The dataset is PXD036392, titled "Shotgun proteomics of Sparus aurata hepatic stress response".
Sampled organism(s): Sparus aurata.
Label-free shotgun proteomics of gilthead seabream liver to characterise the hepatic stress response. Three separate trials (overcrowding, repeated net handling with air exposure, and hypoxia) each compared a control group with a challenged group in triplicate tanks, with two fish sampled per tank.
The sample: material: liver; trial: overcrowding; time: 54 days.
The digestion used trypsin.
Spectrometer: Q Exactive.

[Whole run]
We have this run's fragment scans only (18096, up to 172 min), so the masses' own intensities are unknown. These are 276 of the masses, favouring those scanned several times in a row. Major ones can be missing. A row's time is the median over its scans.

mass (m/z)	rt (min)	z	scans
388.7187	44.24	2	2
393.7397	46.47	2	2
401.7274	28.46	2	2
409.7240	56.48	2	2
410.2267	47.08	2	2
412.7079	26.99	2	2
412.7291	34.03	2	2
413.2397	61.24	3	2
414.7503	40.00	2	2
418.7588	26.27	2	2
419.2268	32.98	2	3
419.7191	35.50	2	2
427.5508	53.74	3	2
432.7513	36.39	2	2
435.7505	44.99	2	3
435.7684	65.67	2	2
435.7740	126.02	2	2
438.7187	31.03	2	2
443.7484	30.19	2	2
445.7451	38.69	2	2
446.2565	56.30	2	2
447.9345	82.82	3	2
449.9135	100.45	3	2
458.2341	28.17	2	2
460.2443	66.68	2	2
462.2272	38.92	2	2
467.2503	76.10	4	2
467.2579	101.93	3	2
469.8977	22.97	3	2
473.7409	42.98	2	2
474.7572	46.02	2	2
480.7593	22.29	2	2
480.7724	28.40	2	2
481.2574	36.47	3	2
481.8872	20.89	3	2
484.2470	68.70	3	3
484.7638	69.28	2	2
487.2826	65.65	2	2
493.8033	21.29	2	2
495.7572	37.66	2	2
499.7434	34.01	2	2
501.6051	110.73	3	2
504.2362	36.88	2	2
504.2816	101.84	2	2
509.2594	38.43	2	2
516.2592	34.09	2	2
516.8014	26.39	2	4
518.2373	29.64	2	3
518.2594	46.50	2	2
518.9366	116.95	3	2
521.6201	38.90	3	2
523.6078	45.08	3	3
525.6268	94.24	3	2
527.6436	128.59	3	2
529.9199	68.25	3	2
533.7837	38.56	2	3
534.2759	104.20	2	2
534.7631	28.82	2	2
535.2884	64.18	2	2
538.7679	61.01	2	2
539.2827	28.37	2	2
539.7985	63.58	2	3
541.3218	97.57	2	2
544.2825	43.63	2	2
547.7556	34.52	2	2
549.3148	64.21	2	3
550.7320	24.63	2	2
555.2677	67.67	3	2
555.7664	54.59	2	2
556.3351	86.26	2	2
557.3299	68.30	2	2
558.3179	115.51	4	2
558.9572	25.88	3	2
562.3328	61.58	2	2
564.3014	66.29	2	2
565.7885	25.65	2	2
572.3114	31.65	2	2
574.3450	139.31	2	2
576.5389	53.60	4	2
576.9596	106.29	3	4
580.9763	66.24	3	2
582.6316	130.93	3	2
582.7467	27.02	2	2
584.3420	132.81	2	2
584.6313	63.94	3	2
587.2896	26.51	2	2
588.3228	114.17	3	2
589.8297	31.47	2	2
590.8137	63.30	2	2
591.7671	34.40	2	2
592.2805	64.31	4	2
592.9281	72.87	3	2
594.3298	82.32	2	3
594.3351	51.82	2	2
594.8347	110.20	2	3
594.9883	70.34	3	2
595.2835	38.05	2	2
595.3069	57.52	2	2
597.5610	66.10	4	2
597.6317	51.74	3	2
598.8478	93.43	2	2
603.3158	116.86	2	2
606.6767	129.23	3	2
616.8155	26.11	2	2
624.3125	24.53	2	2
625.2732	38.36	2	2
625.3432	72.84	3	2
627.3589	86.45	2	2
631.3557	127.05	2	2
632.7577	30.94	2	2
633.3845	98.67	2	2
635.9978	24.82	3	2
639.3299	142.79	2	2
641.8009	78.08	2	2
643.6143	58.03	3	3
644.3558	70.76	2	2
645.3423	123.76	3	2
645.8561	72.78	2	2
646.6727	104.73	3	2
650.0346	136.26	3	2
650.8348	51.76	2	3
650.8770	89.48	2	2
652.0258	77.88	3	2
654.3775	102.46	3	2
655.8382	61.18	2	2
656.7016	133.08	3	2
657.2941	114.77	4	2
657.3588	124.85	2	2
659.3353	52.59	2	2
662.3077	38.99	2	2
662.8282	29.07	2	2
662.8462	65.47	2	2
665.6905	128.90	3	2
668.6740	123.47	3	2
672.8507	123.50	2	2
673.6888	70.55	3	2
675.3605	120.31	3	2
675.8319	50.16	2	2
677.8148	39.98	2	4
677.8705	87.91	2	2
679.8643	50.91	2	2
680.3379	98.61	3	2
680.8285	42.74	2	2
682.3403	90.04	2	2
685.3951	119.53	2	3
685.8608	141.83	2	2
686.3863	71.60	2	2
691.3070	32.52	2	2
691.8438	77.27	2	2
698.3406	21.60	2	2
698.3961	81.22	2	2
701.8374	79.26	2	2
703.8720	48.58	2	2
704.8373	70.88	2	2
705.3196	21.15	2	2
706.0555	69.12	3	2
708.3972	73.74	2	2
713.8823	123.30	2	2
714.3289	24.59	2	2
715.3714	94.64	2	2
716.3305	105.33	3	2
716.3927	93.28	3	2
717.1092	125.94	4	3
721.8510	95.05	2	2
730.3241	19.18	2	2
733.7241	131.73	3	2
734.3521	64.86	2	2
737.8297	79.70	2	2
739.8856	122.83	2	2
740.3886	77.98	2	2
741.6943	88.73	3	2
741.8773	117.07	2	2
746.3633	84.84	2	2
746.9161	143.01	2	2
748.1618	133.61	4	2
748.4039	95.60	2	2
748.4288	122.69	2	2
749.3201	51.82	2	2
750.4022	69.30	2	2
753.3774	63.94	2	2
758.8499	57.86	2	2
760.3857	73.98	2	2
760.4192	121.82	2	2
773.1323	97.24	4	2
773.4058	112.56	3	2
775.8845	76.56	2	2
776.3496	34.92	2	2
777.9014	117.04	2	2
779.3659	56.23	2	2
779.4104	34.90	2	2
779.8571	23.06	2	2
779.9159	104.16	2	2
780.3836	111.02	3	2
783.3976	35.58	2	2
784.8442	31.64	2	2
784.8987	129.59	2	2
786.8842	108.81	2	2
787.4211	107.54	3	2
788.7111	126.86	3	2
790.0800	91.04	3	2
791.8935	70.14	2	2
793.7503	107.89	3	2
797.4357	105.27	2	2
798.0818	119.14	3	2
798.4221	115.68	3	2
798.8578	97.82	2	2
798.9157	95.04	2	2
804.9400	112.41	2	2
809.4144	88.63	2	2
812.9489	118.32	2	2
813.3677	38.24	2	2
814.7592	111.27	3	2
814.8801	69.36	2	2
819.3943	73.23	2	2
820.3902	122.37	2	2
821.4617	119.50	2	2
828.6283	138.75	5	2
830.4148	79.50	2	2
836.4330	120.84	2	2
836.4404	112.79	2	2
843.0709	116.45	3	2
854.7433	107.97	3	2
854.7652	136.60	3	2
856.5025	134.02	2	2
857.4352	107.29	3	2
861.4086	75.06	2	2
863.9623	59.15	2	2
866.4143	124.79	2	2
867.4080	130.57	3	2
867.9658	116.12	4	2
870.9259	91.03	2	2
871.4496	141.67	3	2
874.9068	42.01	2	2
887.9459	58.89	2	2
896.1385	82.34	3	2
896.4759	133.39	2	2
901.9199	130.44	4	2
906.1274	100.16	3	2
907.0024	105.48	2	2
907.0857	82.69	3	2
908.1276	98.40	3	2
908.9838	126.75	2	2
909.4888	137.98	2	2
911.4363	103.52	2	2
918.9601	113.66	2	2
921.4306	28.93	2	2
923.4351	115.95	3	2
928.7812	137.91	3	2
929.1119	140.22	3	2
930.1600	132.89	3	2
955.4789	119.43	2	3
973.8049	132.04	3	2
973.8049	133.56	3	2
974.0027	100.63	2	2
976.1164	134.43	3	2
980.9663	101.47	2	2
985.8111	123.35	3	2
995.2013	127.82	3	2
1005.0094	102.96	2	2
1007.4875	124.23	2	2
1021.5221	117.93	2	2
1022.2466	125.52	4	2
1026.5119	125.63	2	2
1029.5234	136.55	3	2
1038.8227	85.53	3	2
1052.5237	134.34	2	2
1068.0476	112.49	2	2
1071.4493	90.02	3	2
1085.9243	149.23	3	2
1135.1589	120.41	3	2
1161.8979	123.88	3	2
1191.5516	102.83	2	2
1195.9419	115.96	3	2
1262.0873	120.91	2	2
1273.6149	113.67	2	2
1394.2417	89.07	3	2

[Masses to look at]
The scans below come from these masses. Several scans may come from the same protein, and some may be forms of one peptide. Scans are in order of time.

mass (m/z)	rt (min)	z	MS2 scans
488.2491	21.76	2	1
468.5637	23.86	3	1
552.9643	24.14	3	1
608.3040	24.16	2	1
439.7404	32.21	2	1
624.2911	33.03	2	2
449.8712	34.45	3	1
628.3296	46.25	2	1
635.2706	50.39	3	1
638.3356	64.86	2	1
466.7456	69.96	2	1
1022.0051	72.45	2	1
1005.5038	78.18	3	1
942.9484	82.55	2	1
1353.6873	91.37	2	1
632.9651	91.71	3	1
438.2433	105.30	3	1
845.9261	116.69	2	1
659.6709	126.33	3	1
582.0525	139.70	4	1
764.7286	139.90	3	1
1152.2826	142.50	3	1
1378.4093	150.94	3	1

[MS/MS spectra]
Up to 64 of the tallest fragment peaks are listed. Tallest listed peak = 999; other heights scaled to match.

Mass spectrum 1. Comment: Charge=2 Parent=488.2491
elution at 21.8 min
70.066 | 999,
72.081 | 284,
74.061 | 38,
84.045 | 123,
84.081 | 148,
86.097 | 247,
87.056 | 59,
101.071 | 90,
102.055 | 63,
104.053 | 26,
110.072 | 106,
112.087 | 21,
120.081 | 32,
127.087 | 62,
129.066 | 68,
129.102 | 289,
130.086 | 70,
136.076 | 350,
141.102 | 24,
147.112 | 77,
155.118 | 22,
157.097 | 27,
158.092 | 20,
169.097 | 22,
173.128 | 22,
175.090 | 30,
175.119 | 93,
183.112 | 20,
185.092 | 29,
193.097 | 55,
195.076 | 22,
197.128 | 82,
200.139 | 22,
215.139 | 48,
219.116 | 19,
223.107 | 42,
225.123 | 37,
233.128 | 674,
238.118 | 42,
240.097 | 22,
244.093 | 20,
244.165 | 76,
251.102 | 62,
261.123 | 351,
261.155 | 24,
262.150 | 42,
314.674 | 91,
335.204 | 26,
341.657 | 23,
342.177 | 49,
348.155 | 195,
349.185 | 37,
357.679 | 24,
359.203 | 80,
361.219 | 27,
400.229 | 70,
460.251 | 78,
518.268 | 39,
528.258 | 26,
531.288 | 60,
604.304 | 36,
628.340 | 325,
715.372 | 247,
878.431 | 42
Assignments: {"y1 +R": 175.119, "y2 +S": 262.150, "y3 +P": 359.203, "y4 +T": 460.251, "y5 +A": 531.288, "y6 +P": 628.340, "y6 2+": 314.674, "y7 +S": 715.372, "y8 +Y": 878.431, "b2 +PY": 261.123, "b3 +S": 348.155, "y1-NH3": 158.092, "y3-NH3": 342.177, "y7-H2O 2+": 349.185, "a2": 233.128, "PA-CO internal": 141.102, "SP-CO internal": 157.097, "PA internal": 169.097, "SP internal": 185.092, "YS-CO internal": 223.107, "YS internal": 251.102, "P immonium": 70.066, "T immonium": 74.061, "R-NH3 immonium": 112.087, "Y immonium": 136.076}
Likeliest peptide: PYSPATPSR (very high, 99%)
Source protein: Cordon-bleu WH2 repeat protein like 1 (COBLL1, A0A671XJD6)

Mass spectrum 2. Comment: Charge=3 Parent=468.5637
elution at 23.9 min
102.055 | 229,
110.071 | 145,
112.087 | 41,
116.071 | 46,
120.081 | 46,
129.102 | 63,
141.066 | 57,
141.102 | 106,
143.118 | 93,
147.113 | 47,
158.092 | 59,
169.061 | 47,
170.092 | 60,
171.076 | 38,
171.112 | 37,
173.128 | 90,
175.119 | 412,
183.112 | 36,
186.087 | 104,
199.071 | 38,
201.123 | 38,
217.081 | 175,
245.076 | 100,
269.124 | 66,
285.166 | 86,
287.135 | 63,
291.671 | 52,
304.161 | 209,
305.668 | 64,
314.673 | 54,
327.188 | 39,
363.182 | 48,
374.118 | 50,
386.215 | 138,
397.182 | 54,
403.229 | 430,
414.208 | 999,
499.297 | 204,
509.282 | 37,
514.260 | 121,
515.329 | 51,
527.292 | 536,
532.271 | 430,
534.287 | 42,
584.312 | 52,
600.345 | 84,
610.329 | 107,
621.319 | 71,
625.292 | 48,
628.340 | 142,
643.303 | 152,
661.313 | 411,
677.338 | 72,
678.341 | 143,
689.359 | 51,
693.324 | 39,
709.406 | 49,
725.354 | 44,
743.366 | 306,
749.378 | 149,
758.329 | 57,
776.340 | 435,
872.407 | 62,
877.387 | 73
Assignments: {"y1 +R": 175.119, "y2 +E": 304.161, "y3 +V": 403.229, "y4 +E": 532.271, "y5 +E": 661.313, "y6 +D": 776.340, "y7 +T": 877.387, "b3 +RAG": 285.166, "b4 +E": 414.208, "b5 +L": 527.292, "b6 +T": 628.340, "b6 2+": 314.673, "b7 +D": 743.366, "b8 +E": 872.407, "y1-NH3": 158.092, "y2-NH3": 287.135, "y4-H2O": 514.260, "y5-H2O": 643.303, "y6-H2O": 758.329, "b4-NH3": 397.182, "b5-H2O": 509.282, "b6-H2O": 610.329, "b6-H2O 2+": 305.668, "b7-H2O": 725.354, "b7-H2O 2+": 363.182, "a4": 386.215, "a5": 499.297, "a6": 600.345, "TD-H2O internal": 199.071, "TD internal": 217.081, "DE internal": 245.076, "DEE internal": 374.118, "E immonium": 102.055, "R-NH3 immonium": 112.087}
Likeliest peptide: RAGELTDEEVER (very high, 99%)
Source protein: Small ribosomal subunit protein uS13 (RPS18, A0A671TID1)

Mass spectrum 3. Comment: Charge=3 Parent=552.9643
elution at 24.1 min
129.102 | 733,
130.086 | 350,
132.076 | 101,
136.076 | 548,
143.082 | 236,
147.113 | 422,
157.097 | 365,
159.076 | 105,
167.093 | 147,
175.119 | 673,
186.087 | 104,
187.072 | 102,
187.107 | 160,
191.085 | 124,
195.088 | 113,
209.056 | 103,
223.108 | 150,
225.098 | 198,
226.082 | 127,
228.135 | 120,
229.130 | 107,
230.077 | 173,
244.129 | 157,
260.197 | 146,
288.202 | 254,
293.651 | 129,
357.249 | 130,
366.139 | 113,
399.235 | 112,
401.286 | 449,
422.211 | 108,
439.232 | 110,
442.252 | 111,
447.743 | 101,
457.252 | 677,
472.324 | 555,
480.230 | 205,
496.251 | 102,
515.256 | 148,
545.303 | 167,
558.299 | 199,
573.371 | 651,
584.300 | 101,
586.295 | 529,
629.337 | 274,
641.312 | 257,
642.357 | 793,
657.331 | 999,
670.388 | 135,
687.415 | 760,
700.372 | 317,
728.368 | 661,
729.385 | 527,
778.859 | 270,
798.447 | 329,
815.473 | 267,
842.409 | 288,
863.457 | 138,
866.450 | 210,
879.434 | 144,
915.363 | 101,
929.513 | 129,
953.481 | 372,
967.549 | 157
Assignments: {"y1 +R": 175.119, "y2 +I": 288.202, "y3 +L": 401.286, "y4 +A": 472.324, "y5 +T": 573.371, "y6 +N": 687.415, "y7 +Q": 815.473, "y8 +N": 929.513, "b4": 515.256, "b5 +A": 586.295, "b5 2+": 293.651, "b6 +A": 657.331, "b7 +A": 728.368, "b8 +N": 842.409, "y6-NH3": 670.388, "y7-NH3": 798.447, "y7-H2O 2+": 399.235, "a5": 558.299, "a6": 629.337, "a7": 700.372, "AA internal": 143.082, "AN internal": 186.087}
Likeliest peptide: QRETAAANQNTALIR (very high, 99%)
Source protein: 2-oxoadipate dehydrogenase complex component E1 (DHTKD1, A0A671UUT2)
Likely co-fragmented peptide: VGSMDNVSHSPGGGNIK [z=3] - y1 147.113, b2 157.097, b3 244.129, y2 260.197, y6 545.303, y7 642.357, y8 729.385, y9 866.450, y10 953.481

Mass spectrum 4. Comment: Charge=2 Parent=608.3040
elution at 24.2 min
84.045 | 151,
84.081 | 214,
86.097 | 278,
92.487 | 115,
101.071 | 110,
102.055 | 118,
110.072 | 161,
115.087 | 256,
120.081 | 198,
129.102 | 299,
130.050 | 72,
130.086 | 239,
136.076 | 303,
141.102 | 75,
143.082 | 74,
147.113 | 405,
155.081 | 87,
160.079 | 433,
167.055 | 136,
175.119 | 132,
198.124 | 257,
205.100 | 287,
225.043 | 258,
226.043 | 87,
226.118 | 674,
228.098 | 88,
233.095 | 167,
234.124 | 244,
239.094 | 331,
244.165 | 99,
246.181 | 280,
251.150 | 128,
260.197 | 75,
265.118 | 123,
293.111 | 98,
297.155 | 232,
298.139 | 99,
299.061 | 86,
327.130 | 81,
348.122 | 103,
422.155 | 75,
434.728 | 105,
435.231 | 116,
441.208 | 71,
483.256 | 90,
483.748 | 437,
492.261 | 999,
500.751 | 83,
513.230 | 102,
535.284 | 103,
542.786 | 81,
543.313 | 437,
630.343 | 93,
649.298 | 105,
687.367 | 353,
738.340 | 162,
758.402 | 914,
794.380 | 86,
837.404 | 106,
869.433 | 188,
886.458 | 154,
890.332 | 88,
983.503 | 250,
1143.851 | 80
Assignments: {"y1 +K": 147.113, "y2 +V": 246.181, "y5 +PAE": 543.313, "y6 +S": 630.343, "y7 +G": 687.367, "y8 +A": 758.402, "y9 +Q": 886.458, "y10 2+ +P": 492.261, "y11 2+ +T": 542.786, "b2 +MT": 233.095, "y1-H2O": 129.102, "y1-NH3": 130.086, "y9-NH3": 869.433, "y9-H2O 2+": 434.728, "y10-H2O 2+": 483.256, "y10-NH3 2+": 483.748, "a2": 205.100, "PQ-CO internal": 198.124, "PQ internal": 226.118, "PQA internal": 297.155, "PAE internal": 298.139, "PQAGS internal": 441.208, "E-H2O immonium": 84.045, "K-NH3 immonium": 84.081, "Q immonium": 101.071, "E immonium": 102.055, "y9-H2O 2+ isotope": 435.231}
Likeliest peptide: MTPQAGSPAEVK (very high, 99%)
Source protein: Cordon-bleu WH2 repeat protein like 1 (COBLL1, A0A671XJD6)

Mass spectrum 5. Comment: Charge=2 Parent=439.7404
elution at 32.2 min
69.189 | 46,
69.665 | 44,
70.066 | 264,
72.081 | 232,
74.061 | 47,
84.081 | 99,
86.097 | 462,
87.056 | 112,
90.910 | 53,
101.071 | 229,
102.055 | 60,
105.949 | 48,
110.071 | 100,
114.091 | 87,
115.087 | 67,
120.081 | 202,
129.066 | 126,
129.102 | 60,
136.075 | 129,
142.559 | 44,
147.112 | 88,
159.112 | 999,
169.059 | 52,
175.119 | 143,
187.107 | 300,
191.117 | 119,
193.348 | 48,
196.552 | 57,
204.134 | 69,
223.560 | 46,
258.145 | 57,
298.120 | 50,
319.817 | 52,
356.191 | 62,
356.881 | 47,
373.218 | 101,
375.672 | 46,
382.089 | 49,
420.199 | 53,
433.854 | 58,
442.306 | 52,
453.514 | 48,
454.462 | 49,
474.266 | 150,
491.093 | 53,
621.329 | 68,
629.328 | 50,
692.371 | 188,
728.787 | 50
Assignments: {"y1 +R": 175.119, "y3 +PT": 373.218, "y4 +T": 474.266, "y5 +F": 621.329, "y6 +A": 692.371, "b2 +SV": 187.107, "b3 +A": 258.145, "y3-NH3": 356.191, "a2": 159.112, "P immonium": 70.066, "V immonium": 72.081, "T immonium": 74.061, "F immonium": 120.081}
Likeliest peptide: SVAFTPTR (very high, 99%)
Source protein: Beta-2-microglobulin (LOC115595308, A0A671TNM3)

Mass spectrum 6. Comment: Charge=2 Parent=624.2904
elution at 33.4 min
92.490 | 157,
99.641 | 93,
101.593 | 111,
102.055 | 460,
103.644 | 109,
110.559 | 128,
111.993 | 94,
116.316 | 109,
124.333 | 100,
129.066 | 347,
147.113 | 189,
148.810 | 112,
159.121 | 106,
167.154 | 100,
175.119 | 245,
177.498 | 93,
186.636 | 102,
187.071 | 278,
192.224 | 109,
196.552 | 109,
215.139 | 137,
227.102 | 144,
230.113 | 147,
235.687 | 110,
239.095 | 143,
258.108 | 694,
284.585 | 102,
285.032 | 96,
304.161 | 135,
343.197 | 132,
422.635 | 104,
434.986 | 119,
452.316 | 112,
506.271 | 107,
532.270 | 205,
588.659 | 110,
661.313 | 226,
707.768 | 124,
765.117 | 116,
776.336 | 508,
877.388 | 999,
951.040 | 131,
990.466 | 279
Compared with scan 2, the neutral mass is about 156.10 Da lighter. Shared peaks include scan 2's y1, y2, y4, y5, y6 and y7. Shifted by that mass: that scan's b3 to 129.066 (b2 here), b4 to 258.108 (b3 here).
Assignments: {"y1 +R": 175.119, "y2 +E": 304.161, "y4 +EV": 532.270, "y5 +E": 661.313, "y6 +D": 776.336, "y7 +T": 877.388, "y8 +L": 990.466, "b2 +AG": 129.066, "b3 +E": 258.108, "a3": 230.113, "GE internal": 187.071, "LT internal": 215.139, "E immonium": 102.055}
Likeliest peptide: AGELTDEEVER (very high, 99%)
Source protein: Small ribosomal subunit protein uS13 (RPS18, A0A671TID1)

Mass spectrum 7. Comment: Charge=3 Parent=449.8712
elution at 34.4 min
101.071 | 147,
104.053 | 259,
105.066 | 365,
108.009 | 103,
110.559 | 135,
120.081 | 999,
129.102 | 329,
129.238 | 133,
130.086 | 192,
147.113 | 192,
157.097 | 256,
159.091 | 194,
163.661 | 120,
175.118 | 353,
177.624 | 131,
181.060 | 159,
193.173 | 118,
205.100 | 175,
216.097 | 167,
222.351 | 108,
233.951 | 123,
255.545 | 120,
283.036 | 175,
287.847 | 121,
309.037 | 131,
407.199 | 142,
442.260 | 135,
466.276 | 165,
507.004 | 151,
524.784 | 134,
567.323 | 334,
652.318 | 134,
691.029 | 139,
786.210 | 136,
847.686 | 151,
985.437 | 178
Assignments: {"y1 +R": 175.118, "y3 +YK": 466.276, "y4 +T": 567.323, "y6 2+ +DM": 407.199, "y8 +GD": 985.437, "b2 +SQ": 216.097, "Q immonium": 101.071, "M immonium": 104.053, "F immonium": 120.081}
Likeliest peptide: SQFGDDMTYKR (very high, 99%)
Source protein: UDP-glucuronosyltransferase (UGT1A1, A0A671XNX3)

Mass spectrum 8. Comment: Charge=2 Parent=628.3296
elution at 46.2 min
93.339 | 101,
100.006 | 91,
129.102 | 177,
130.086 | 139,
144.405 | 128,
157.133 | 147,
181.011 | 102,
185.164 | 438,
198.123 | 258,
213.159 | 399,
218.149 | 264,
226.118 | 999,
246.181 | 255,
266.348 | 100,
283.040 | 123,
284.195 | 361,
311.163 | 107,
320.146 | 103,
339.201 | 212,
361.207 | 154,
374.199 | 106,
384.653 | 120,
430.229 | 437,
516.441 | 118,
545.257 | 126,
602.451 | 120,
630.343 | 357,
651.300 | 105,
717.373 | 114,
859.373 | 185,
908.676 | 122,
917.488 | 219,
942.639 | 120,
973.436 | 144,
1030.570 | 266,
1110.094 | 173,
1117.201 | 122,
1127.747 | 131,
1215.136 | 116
Assignments: {"y2 +AK": 218.149, "y4 +PD": 430.229, "y5 +D": 545.257, "y8 +NAE": 859.373, "b2 +VI": 213.159, "b3 +A": 284.195, "y1-H2O": 129.102, "y1-NH3": 130.086, "a2": 185.164}
Likeliest peptide: VIAINAEDPDAK (very high, 99%)
Source protein: inorganic diphosphatase (PPA2, A0A671X0U5)

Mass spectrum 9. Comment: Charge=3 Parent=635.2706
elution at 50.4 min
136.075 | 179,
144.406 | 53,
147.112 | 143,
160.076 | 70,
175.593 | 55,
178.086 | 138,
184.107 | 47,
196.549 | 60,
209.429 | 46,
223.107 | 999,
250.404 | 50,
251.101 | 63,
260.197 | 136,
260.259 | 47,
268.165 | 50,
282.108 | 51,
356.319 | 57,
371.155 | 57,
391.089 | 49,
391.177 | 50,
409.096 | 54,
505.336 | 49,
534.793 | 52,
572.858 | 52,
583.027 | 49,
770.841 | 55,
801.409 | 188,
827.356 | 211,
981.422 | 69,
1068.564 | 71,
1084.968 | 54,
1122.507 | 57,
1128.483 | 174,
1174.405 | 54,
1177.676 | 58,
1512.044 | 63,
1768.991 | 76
Assignments: {"y1 +K": 147.112, "y2 +I": 260.197, "y8": 981.422, "y9 +F": 1128.483, "y14 2+": 827.356, "b2 +SY": 251.101, "a2": 223.107, "C(cam)DD internal": 391.089, "Y immonium": 136.075}
Likeliest peptide: SYDATTHFETTC(cam)DDIK (high, 90%)
Source protein: Rab GDP dissociation inhibitor (GDI2, A0A671WSN2)

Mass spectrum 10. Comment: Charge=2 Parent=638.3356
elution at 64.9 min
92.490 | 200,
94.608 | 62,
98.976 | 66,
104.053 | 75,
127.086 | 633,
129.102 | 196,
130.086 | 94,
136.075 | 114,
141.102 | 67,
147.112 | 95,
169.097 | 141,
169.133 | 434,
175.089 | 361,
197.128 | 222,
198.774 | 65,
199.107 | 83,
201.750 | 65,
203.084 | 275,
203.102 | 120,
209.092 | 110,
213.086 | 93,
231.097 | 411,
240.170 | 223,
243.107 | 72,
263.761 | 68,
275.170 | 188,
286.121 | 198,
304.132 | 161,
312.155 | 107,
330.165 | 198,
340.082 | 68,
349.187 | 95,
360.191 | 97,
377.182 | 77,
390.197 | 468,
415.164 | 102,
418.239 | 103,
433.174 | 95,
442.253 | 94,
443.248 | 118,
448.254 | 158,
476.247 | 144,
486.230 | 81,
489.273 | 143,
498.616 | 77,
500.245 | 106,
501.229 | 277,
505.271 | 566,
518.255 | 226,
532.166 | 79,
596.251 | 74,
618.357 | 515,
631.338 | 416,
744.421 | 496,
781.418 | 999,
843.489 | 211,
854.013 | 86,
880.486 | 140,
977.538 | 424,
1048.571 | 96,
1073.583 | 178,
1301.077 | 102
Assignments: {"y1 +K": 147.112, "y3 +GA": 275.170, "y4 +N(deam)": 390.197, "y5 +Q": 518.255, "y6 +L": 631.338, "y7 +L": 744.421, "y8 +V": 843.489, "y10 +TE": 1073.583, "b2 +AM": 203.084, "b3 +T": 304.132, "b4 +E": 433.174, "y1-H2O": 129.102, "y1-NH3": 130.086, "y5-NH3": 501.229, "b3-H2O": 286.121, "b4-H2O": 415.164, "a2": 175.089, "TEV-H2O internal": 312.155, "TEV internal": 330.165, "TEVL internal": 443.248, "M immonium": 104.053}
Likeliest peptide: AMTEVLLQN(deam)GAK (very high, 99%)
Source protein: 15-hydroxyprostaglandin dehydrogenase [NAD(+)] (zgc:56585, A0A671YDM0)

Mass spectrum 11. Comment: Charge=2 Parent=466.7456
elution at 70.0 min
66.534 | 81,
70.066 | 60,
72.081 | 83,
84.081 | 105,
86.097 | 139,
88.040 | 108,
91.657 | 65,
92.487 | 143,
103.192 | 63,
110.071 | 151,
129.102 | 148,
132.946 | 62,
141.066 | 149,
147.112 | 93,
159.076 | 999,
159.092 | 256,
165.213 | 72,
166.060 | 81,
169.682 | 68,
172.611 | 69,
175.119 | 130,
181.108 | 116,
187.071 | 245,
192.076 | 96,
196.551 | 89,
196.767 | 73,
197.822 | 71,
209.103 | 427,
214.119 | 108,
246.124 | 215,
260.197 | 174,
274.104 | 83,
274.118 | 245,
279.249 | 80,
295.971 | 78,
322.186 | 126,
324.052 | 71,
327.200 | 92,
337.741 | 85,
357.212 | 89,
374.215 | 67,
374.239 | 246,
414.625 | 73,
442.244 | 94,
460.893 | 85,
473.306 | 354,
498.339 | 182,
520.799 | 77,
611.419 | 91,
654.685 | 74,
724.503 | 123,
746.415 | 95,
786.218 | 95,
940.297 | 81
Assignments: {"y1 +K": 147.112, "y2 +L": 260.197, "y3 +N": 374.239, "y4 +V": 473.306, "y6 +SW": 746.415, "b2 +DA": 187.071, "b3 +S": 274.104, "y1-H2O": 129.102, "y3-NH3": 357.212, "a1": 88.040, "a2": 159.076, "VNL internal": 327.200, "V immonium": 72.081, "K-NH3 immonium": 84.081, "L/I immonium": 86.097, "W immonium": 159.092}
Likeliest peptide: DASWVNLK (very high, 99%)
Source protein: NADP-dependent oxidoreductase domain-containing protein (LOC115595426, A0A671V8K8)

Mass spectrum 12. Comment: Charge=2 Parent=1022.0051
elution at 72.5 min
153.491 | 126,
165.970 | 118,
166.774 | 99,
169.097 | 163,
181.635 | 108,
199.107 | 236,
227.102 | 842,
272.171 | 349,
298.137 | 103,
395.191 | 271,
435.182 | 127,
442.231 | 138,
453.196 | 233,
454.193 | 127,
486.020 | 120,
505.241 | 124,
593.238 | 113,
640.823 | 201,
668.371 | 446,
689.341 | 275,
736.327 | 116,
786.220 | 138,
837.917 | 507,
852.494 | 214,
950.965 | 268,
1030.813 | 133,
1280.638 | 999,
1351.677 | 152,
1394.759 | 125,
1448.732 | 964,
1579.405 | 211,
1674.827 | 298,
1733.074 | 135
Assignments: {"y2 +PR": 272.171, "y6": 668.371, "y8 +AL": 852.494, "y12": 1280.638, "y12 2+": 640.823, "y13 +A": 1351.677, "y14 +P": 1448.732, "y16 +PE": 1674.827, "y16 2+": 837.917, "y18 2+ +PE": 950.965, "AP internal": 169.097, "PE-CO internal": 199.107, "PE internal": 227.102, "APE internal": 298.137, "APEP internal": 395.191, "PEPE internal": 453.196}
Likeliest peptide: AAPEPEPAPESDALPVAEPR (high, 90%)
Source protein: Reticulon (rtn4a, A0A671YGD4)

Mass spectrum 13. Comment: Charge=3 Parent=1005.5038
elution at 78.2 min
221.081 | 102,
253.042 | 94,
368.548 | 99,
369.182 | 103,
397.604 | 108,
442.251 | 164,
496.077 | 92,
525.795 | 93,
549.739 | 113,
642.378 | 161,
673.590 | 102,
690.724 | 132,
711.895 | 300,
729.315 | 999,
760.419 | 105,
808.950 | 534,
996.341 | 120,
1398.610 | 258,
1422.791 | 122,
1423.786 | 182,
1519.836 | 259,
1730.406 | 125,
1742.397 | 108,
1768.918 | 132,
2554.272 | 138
Assignments: {"y6": 642.378, "y14": 1422.791, "y14 2+": 711.895, "y15 +P": 1519.836, "y15 2+": 760.419, "y16 2+ +P": 808.950, "b6": 729.315, "b13": 1398.610, "y14 isotope": 1423.786}
Likeliest peptide: RDENVDPPSSAETPPPPATAITEPVVEAK (low, 60%)
Source protein: Eukaryotic translation initiation factor 4 gamma, 1a (EIF4G1, A0A671UT41), if the peptide is right

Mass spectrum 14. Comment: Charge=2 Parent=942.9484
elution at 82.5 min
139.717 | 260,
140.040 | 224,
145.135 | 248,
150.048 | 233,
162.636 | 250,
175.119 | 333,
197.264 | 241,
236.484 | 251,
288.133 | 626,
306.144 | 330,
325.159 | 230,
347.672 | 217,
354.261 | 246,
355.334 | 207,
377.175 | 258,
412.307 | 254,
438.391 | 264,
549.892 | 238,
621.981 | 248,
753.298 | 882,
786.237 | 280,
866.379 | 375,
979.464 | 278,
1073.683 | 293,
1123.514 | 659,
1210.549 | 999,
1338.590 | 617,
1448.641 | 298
Assignments: {"y1 +R": 175.119, "y3 +SD": 377.175, "y7": 753.298, "y8 +L": 866.379, "y9 +L": 979.464, "y11 +GS": 1123.514, "y12 +S": 1210.549, "y13 +Q": 1338.590, "b3 +FSA": 306.144, "y14-H2O": 1448.641, "b3-H2O": 288.133}
Likeliest peptide: FSALQQSGSLLSSSDSDR (very high, 99%)
Source protein: Eukaryotic translation initiation factor 4 gamma, 1a (EIF4G1, A0A671UT41)

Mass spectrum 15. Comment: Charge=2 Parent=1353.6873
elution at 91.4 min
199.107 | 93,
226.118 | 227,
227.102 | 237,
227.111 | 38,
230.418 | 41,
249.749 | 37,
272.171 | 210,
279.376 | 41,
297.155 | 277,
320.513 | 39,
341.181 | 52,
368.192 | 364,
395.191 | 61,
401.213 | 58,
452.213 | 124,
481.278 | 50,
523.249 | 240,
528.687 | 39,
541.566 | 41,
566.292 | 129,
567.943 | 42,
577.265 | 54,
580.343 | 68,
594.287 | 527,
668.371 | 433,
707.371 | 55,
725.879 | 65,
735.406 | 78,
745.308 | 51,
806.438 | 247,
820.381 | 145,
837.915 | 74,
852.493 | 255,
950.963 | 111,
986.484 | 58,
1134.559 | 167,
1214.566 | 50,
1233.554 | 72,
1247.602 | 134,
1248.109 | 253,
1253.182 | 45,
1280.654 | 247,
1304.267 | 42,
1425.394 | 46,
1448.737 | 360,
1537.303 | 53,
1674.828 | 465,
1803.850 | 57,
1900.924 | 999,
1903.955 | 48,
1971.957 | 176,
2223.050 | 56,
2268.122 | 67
Compared with scan 12, the neutral mass is about 663.36 Da heavier. The peaks in common include that scan's y2, y6, y8, y12, y14, y16, y16 2+ and y18 2+.
Assignments: {"y2 +PR": 272.171, "y3 +E": 401.213, "y6 +PVA": 668.371, "y8 +AL": 852.493, "y12": 1280.654, "y14 +PA": 1448.737, "y16 +PE": 1674.828, "y16 2+": 837.915, "y18 +PE": 1900.924, "y18 2+": 950.963, "y19 +A": 1971.957, "y19 2+": 986.484, "y22 +PQA": 2268.122, "y22 2+": 1134.559, "y24 2+ +PE": 1247.602, "b7": 735.406, "b8 +A": 806.438, "PE-CO internal": 199.107, "PQ internal": 226.118, "PE internal": 227.102, "PQA internal": 297.155, "PQAA internal": 368.192, "APEP internal": 395.191, "PEPQ internal": 452.213, "PEPQA internal": 523.249, "PEPQAA internal": 594.287, "y24 2+ isotope": 1248.109}
Likeliest peptide: IVPEPQAAPEPEPAPESDALPVAEPR (high, 90%)
Source protein: Reticulon (rtn4a, A0A671YGD4)

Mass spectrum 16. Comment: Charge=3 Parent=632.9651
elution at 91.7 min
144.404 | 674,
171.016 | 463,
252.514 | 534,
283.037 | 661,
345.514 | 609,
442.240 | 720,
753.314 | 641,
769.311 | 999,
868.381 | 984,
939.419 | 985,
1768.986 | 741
Assignments: {"b6": 769.311, "b7 +V": 868.381, "b8 +A": 939.419}
Likeliest peptide: (pyro)-QYLDHEVALSEDMVHK (low, 60%)
Source protein: Reticulon (rtn4a, A0A671YGD4), if the peptide is right

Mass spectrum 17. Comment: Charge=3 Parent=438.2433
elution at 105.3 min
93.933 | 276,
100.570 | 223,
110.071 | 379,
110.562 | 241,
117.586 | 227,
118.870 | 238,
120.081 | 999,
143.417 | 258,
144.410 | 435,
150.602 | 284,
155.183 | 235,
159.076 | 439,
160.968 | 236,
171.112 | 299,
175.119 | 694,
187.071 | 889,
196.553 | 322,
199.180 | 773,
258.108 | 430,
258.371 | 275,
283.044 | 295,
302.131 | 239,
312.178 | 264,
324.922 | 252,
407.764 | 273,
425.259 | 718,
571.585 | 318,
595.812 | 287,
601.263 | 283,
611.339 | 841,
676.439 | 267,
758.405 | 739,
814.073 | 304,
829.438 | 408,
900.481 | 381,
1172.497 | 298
Assignments: {"y1 +R": 175.119, "y2 +H": 312.178, "y3 +L": 425.259, "y4 +W": 611.339, "y5 +F": 758.405, "y6 +A": 829.438, "y7 +A": 900.481, "a2": 199.180, "GE-CO internal": 159.076, "LG internal": 171.112, "GE internal": 187.071, "GEA internal": 258.108, "H immonium": 110.071, "F immonium": 120.081}
Likeliest peptide: LLGEAAFWLHR (very high, 98%)
Source protein: UDP-glucuronosyltransferase (UGT1A1, A0A671XNX3)

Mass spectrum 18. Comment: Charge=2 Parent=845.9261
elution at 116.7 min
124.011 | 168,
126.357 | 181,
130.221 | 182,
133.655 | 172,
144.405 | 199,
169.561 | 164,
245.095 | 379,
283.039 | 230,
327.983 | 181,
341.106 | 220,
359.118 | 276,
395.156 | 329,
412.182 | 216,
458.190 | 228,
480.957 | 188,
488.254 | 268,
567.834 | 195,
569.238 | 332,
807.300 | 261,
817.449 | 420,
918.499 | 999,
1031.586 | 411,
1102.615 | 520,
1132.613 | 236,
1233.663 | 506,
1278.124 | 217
Assignments: {"y8": 817.449, "y9 +T": 918.499, "y10 +I": 1031.586, "y11 +A": 1102.615, "y12 +M": 1233.663, "b3 +EDN": 359.118, "b4 +V": 458.190, "b3-H2O": 341.106}
Likeliest peptide: EDNVMAITSALQTAAR (high, 90%)
Source protein: Dolichyl-diphosphooligosaccharide--protein glycosyltransferase subunit 2 (RPN2, A0A671Z421)

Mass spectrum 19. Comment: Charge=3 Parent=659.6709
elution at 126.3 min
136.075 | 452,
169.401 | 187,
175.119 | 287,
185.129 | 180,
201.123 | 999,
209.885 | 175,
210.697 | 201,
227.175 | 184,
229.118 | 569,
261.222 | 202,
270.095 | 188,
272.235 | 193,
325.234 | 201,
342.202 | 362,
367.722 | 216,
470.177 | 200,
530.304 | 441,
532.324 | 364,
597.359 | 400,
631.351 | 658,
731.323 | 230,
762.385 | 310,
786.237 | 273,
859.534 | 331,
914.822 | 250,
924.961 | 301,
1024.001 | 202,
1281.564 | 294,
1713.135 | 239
Assignments: {"y1 +R": 175.119, "y4 +QIN": 530.304, "y5 +T": 631.351, "y6 +M": 762.385, "y11": 1281.564, "b2 +DI": 229.118, "b3 +L": 342.202, "b6 +LAA": 597.359, "a2": 201.123, "LA internal": 185.129, "IL internal": 227.175}
Likeliest peptide: DILLAAVSEDSTMTQINR (high, 90%)
Source protein: Dolichyl-diphosphooligosaccharide--protein glycosyltransferase subunit 2 (RPN2, A0A671Z421)

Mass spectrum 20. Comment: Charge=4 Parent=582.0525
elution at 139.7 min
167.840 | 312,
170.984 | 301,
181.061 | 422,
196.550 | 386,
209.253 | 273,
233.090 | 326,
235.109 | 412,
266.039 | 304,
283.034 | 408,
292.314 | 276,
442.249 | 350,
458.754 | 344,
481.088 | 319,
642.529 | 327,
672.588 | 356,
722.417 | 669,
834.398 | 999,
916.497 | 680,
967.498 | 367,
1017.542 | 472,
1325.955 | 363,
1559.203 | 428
Assignments: {"y6": 722.417, "y8 +GH": 916.497, "y8 2+": 458.754, "y9 +T": 1017.542, "b7": 834.398}
Likeliest peptide: KFDLSQDVIDFTGHSLALYR (low, 60%)
Source protein: Rab GDP dissociation inhibitor (GDI2, A0A671WSN2), if the peptide is right

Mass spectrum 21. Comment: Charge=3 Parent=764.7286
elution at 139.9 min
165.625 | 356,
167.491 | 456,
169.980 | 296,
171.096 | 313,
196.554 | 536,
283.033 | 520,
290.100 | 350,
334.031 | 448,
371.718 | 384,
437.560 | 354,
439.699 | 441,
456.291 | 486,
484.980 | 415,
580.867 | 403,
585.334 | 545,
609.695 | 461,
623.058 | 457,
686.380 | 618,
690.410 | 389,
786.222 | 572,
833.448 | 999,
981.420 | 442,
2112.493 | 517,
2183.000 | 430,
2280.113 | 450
Assignments: {"y4": 456.291, "y5 +E": 585.334, "y6 +T": 686.380, "y7 +F": 833.448}
Likeliest peptide: VNTLC(cam)PGFVQTELFTEIPAR (low, 60%)
Source protein: 15-hydroxyprostaglandin dehydrogenase [NAD(+)] (zgc:56585, A0A671YDM0), if the peptide is right

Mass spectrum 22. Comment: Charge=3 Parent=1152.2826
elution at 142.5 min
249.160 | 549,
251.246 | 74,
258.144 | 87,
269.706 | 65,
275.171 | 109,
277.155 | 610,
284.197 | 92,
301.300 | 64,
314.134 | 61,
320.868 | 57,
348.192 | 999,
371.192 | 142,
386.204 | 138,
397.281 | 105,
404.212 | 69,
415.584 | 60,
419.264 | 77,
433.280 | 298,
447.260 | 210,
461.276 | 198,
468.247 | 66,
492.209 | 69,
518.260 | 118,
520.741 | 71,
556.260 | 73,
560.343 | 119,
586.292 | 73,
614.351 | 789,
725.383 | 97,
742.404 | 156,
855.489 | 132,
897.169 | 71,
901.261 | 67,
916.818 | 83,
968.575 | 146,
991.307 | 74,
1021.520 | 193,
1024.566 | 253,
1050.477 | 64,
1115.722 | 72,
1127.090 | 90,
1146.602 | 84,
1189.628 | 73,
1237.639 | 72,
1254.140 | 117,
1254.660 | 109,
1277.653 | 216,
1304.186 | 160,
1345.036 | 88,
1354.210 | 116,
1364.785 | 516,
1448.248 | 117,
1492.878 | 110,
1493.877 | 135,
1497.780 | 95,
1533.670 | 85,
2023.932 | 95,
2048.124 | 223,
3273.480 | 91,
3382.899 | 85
Assignments: {"y2 +QK": 275.171, "y3 +E": 404.212, "y5 +PI": 614.351, "y6 +Q": 742.404, "y7 +L": 855.489, "y8 +L": 968.575, "y12": 1364.785, "y13 +K": 1492.878, "y18": 2048.124, "y18 2+": 1024.566, "y21 2+ +TND": 1189.628, "y22 2+ +E": 1254.140, "y24 2+ +TV": 1354.210, "y26 2+ +ST": 1448.248, "y27 2+ +V": 1497.780, "b2 +YI": 277.155, "b3 +A": 348.192, "b4 +I": 461.276, "b5 +V": 560.343, "y2-NH3": 258.144, "y3-H2O": 386.204, "y6-NH3": 725.383, "a2": 249.160, "a4": 433.280, "precursor-NH3 3+": 1146.602, "AIV internal": 284.197, "PES internal": 314.134, "IEQ internal": 371.192, "IAIV internal": 397.281, "QPIE internal": 468.247, "PESEI internal": 556.260, "y13 isotope": 1493.877}
Likeliest peptide: YIAIVSTTVETNDPESEIKPALDLLQPIEQK (very high, 99%)
Source protein: Rab GDP dissociation inhibitor (GDI2, A0A671WSN2)

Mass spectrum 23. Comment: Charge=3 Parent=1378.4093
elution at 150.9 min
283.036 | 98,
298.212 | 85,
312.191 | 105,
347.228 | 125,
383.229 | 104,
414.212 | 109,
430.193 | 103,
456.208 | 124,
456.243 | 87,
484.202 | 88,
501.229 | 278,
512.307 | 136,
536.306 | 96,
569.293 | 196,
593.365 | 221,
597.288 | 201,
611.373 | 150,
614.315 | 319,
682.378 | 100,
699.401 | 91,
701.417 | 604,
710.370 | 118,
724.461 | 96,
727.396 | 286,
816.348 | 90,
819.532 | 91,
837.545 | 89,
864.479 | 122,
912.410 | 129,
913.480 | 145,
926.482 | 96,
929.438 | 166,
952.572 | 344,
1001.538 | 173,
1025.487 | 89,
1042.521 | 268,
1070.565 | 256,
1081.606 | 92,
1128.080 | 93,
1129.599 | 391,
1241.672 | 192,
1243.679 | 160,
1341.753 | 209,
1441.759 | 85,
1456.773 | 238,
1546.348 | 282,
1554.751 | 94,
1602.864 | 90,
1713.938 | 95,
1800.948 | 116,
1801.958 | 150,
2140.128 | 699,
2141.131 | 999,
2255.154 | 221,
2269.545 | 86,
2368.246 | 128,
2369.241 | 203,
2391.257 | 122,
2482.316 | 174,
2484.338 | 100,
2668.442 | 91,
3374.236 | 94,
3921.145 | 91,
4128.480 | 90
Assignments: {"y3 +TVK": 347.228, "y7": 701.417, "y8 +Y": 864.479, "y9 +H": 1001.538, "y11 +GA": 1129.599, "y13 +VI": 1341.753, "y14 +D": 1456.773, "y18": 1800.948, "y21 +PEL": 2140.128, "y21 2+": 1070.565, "y22 +D": 2255.154, "y22 2+": 1128.080, "y23 +L": 2368.246, "y30 2+": 1546.348, "b3 +IIA": 298.212, "b6 +SDN": 614.315, "b7 +L": 727.396, "b8 +W": 913.480, "b9 +E": 1042.521, "b6-NH3": 597.288, "b7-NH3": 710.370, "b9-NH3": 1025.487, "a7": 699.401, "PIT internal": 312.191, "NLW internal": 414.212, "SDNL internal": 430.193, "PGTVT internal": 456.243, "PITLS internal": 512.307, "PITLSV internal": 611.373, "y18 isotope": 1801.958, "y21 isotope": 2141.131, "y23 isotope": 2369.241}
Likeliest peptide: IIASDNLWEPITLSVLLDPELSSAVDVIGAHYPGTVTVK (high, 90%)
Source protein: Galactocerebrosidase (GALC, A0A671XEL4)

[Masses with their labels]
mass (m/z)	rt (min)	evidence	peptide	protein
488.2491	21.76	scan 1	PYSPATPSR	COBLL1
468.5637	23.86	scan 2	RAGELTDEEVER	RPS18
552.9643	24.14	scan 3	QRETAAANQNTALIR	DHTKD1
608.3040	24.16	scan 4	MTPQAGSPAEVK	COBLL1
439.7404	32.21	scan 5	SVAFTPTR	Beta-2-microglobulin (A0A671TNM3)
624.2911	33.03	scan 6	AGELTDEEVER	RPS18
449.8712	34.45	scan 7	SQFGDDMTYKR	UGT1A1
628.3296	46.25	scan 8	VIAINAEDPDAK	PPA2
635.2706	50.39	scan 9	SYDATTHFETTC(cam)DDIK	GDI2
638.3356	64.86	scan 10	AMTEVLLQN(deam)GAK	15-hydroxyprostaglandin dehydrogenase [NAD(+)] (A0A671YDM0)
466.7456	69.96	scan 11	DASWVNLK	NADP-dependent oxidoreductase domain-containing protein (A0A671V8K8)
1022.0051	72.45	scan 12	AAPEPEPAPESDALPVAEPR	rtn4a
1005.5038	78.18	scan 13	RDENVDPPSSAETPPPPATAITEPVVEAK (uncertain)	EIF4G1, if the peptide is right
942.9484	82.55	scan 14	FSALQQSGSLLSSSDSDR	EIF4G1
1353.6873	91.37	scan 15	IVPEPQAAPEPEPAPESDALPVAEPR	rtn4a
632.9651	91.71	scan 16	(pyro)-QYLDHEVALSEDMVHK (uncertain)	rtn4a, if the peptide is right
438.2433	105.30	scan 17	LLGEAAFWLHR	UGT1A1
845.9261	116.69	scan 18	EDNVMAITSALQTAAR	RPN2
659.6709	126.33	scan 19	DILLAAVSEDSTMTQINR	RPN2
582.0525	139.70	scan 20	KFDLSQDVIDFTGHSLALYR (uncertain)	GDI2, if the peptide is right
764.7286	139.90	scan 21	VNTLC(cam)PGFVQTELFTEIPAR (uncertain)	15-hydroxyprostaglandin dehydrogenase [NAD(+)] (A0A671YDM0), if the peptide is right
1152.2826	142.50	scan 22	YIAIVSTTVETNDPESEIKPALDLLQPIEQK	GDI2
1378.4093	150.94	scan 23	IIASDNLWEPITLSVLLDPELSSAVDVIGAHYPGTVTVK	GALC

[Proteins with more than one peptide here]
- Scans 1 and 4: 2 peptides of Cordon-bleu WH2 repeat protein like 1 (COBLL1, A0A671XJD6). These scans cover residues 816-827 and 954-962 of its 1053 residues.
- Scans 2 and 6: 2 peptides of Small ribosomal subunit protein uS13 (RPS18, A0A671TID1). These scans cover residues 82-93 of its 179 residues.
- Scans 7 and 17: 2 peptides of UDP-glucuronosyltransferase (UGT1A1, A0A671XNX3). These scans cover residues 235-256 of its 528 residues.
- Scans 9 and 22: 2 peptides of Rab GDP dissociation inhibitor (GDI2, A0A671WSN2). These scans cover residues 349-379 and 403-418 of its 446 residues. Scan 20 may belong here too.
- Scans 12 and 15: 2 peptides of Reticulon (rtn4a, A0A671YGD4). These scans cover residues 140-165 of its 1020 residues. Scan 16 may belong here too.
- Scans 18 and 19: 2 peptides of Dolichyl-diphosphooligosaccharide--protein glycosyltransferase subunit 2 (RPN2, A0A671Z421). These scans cover residues 110-127 and 155-170 of its 653 residues.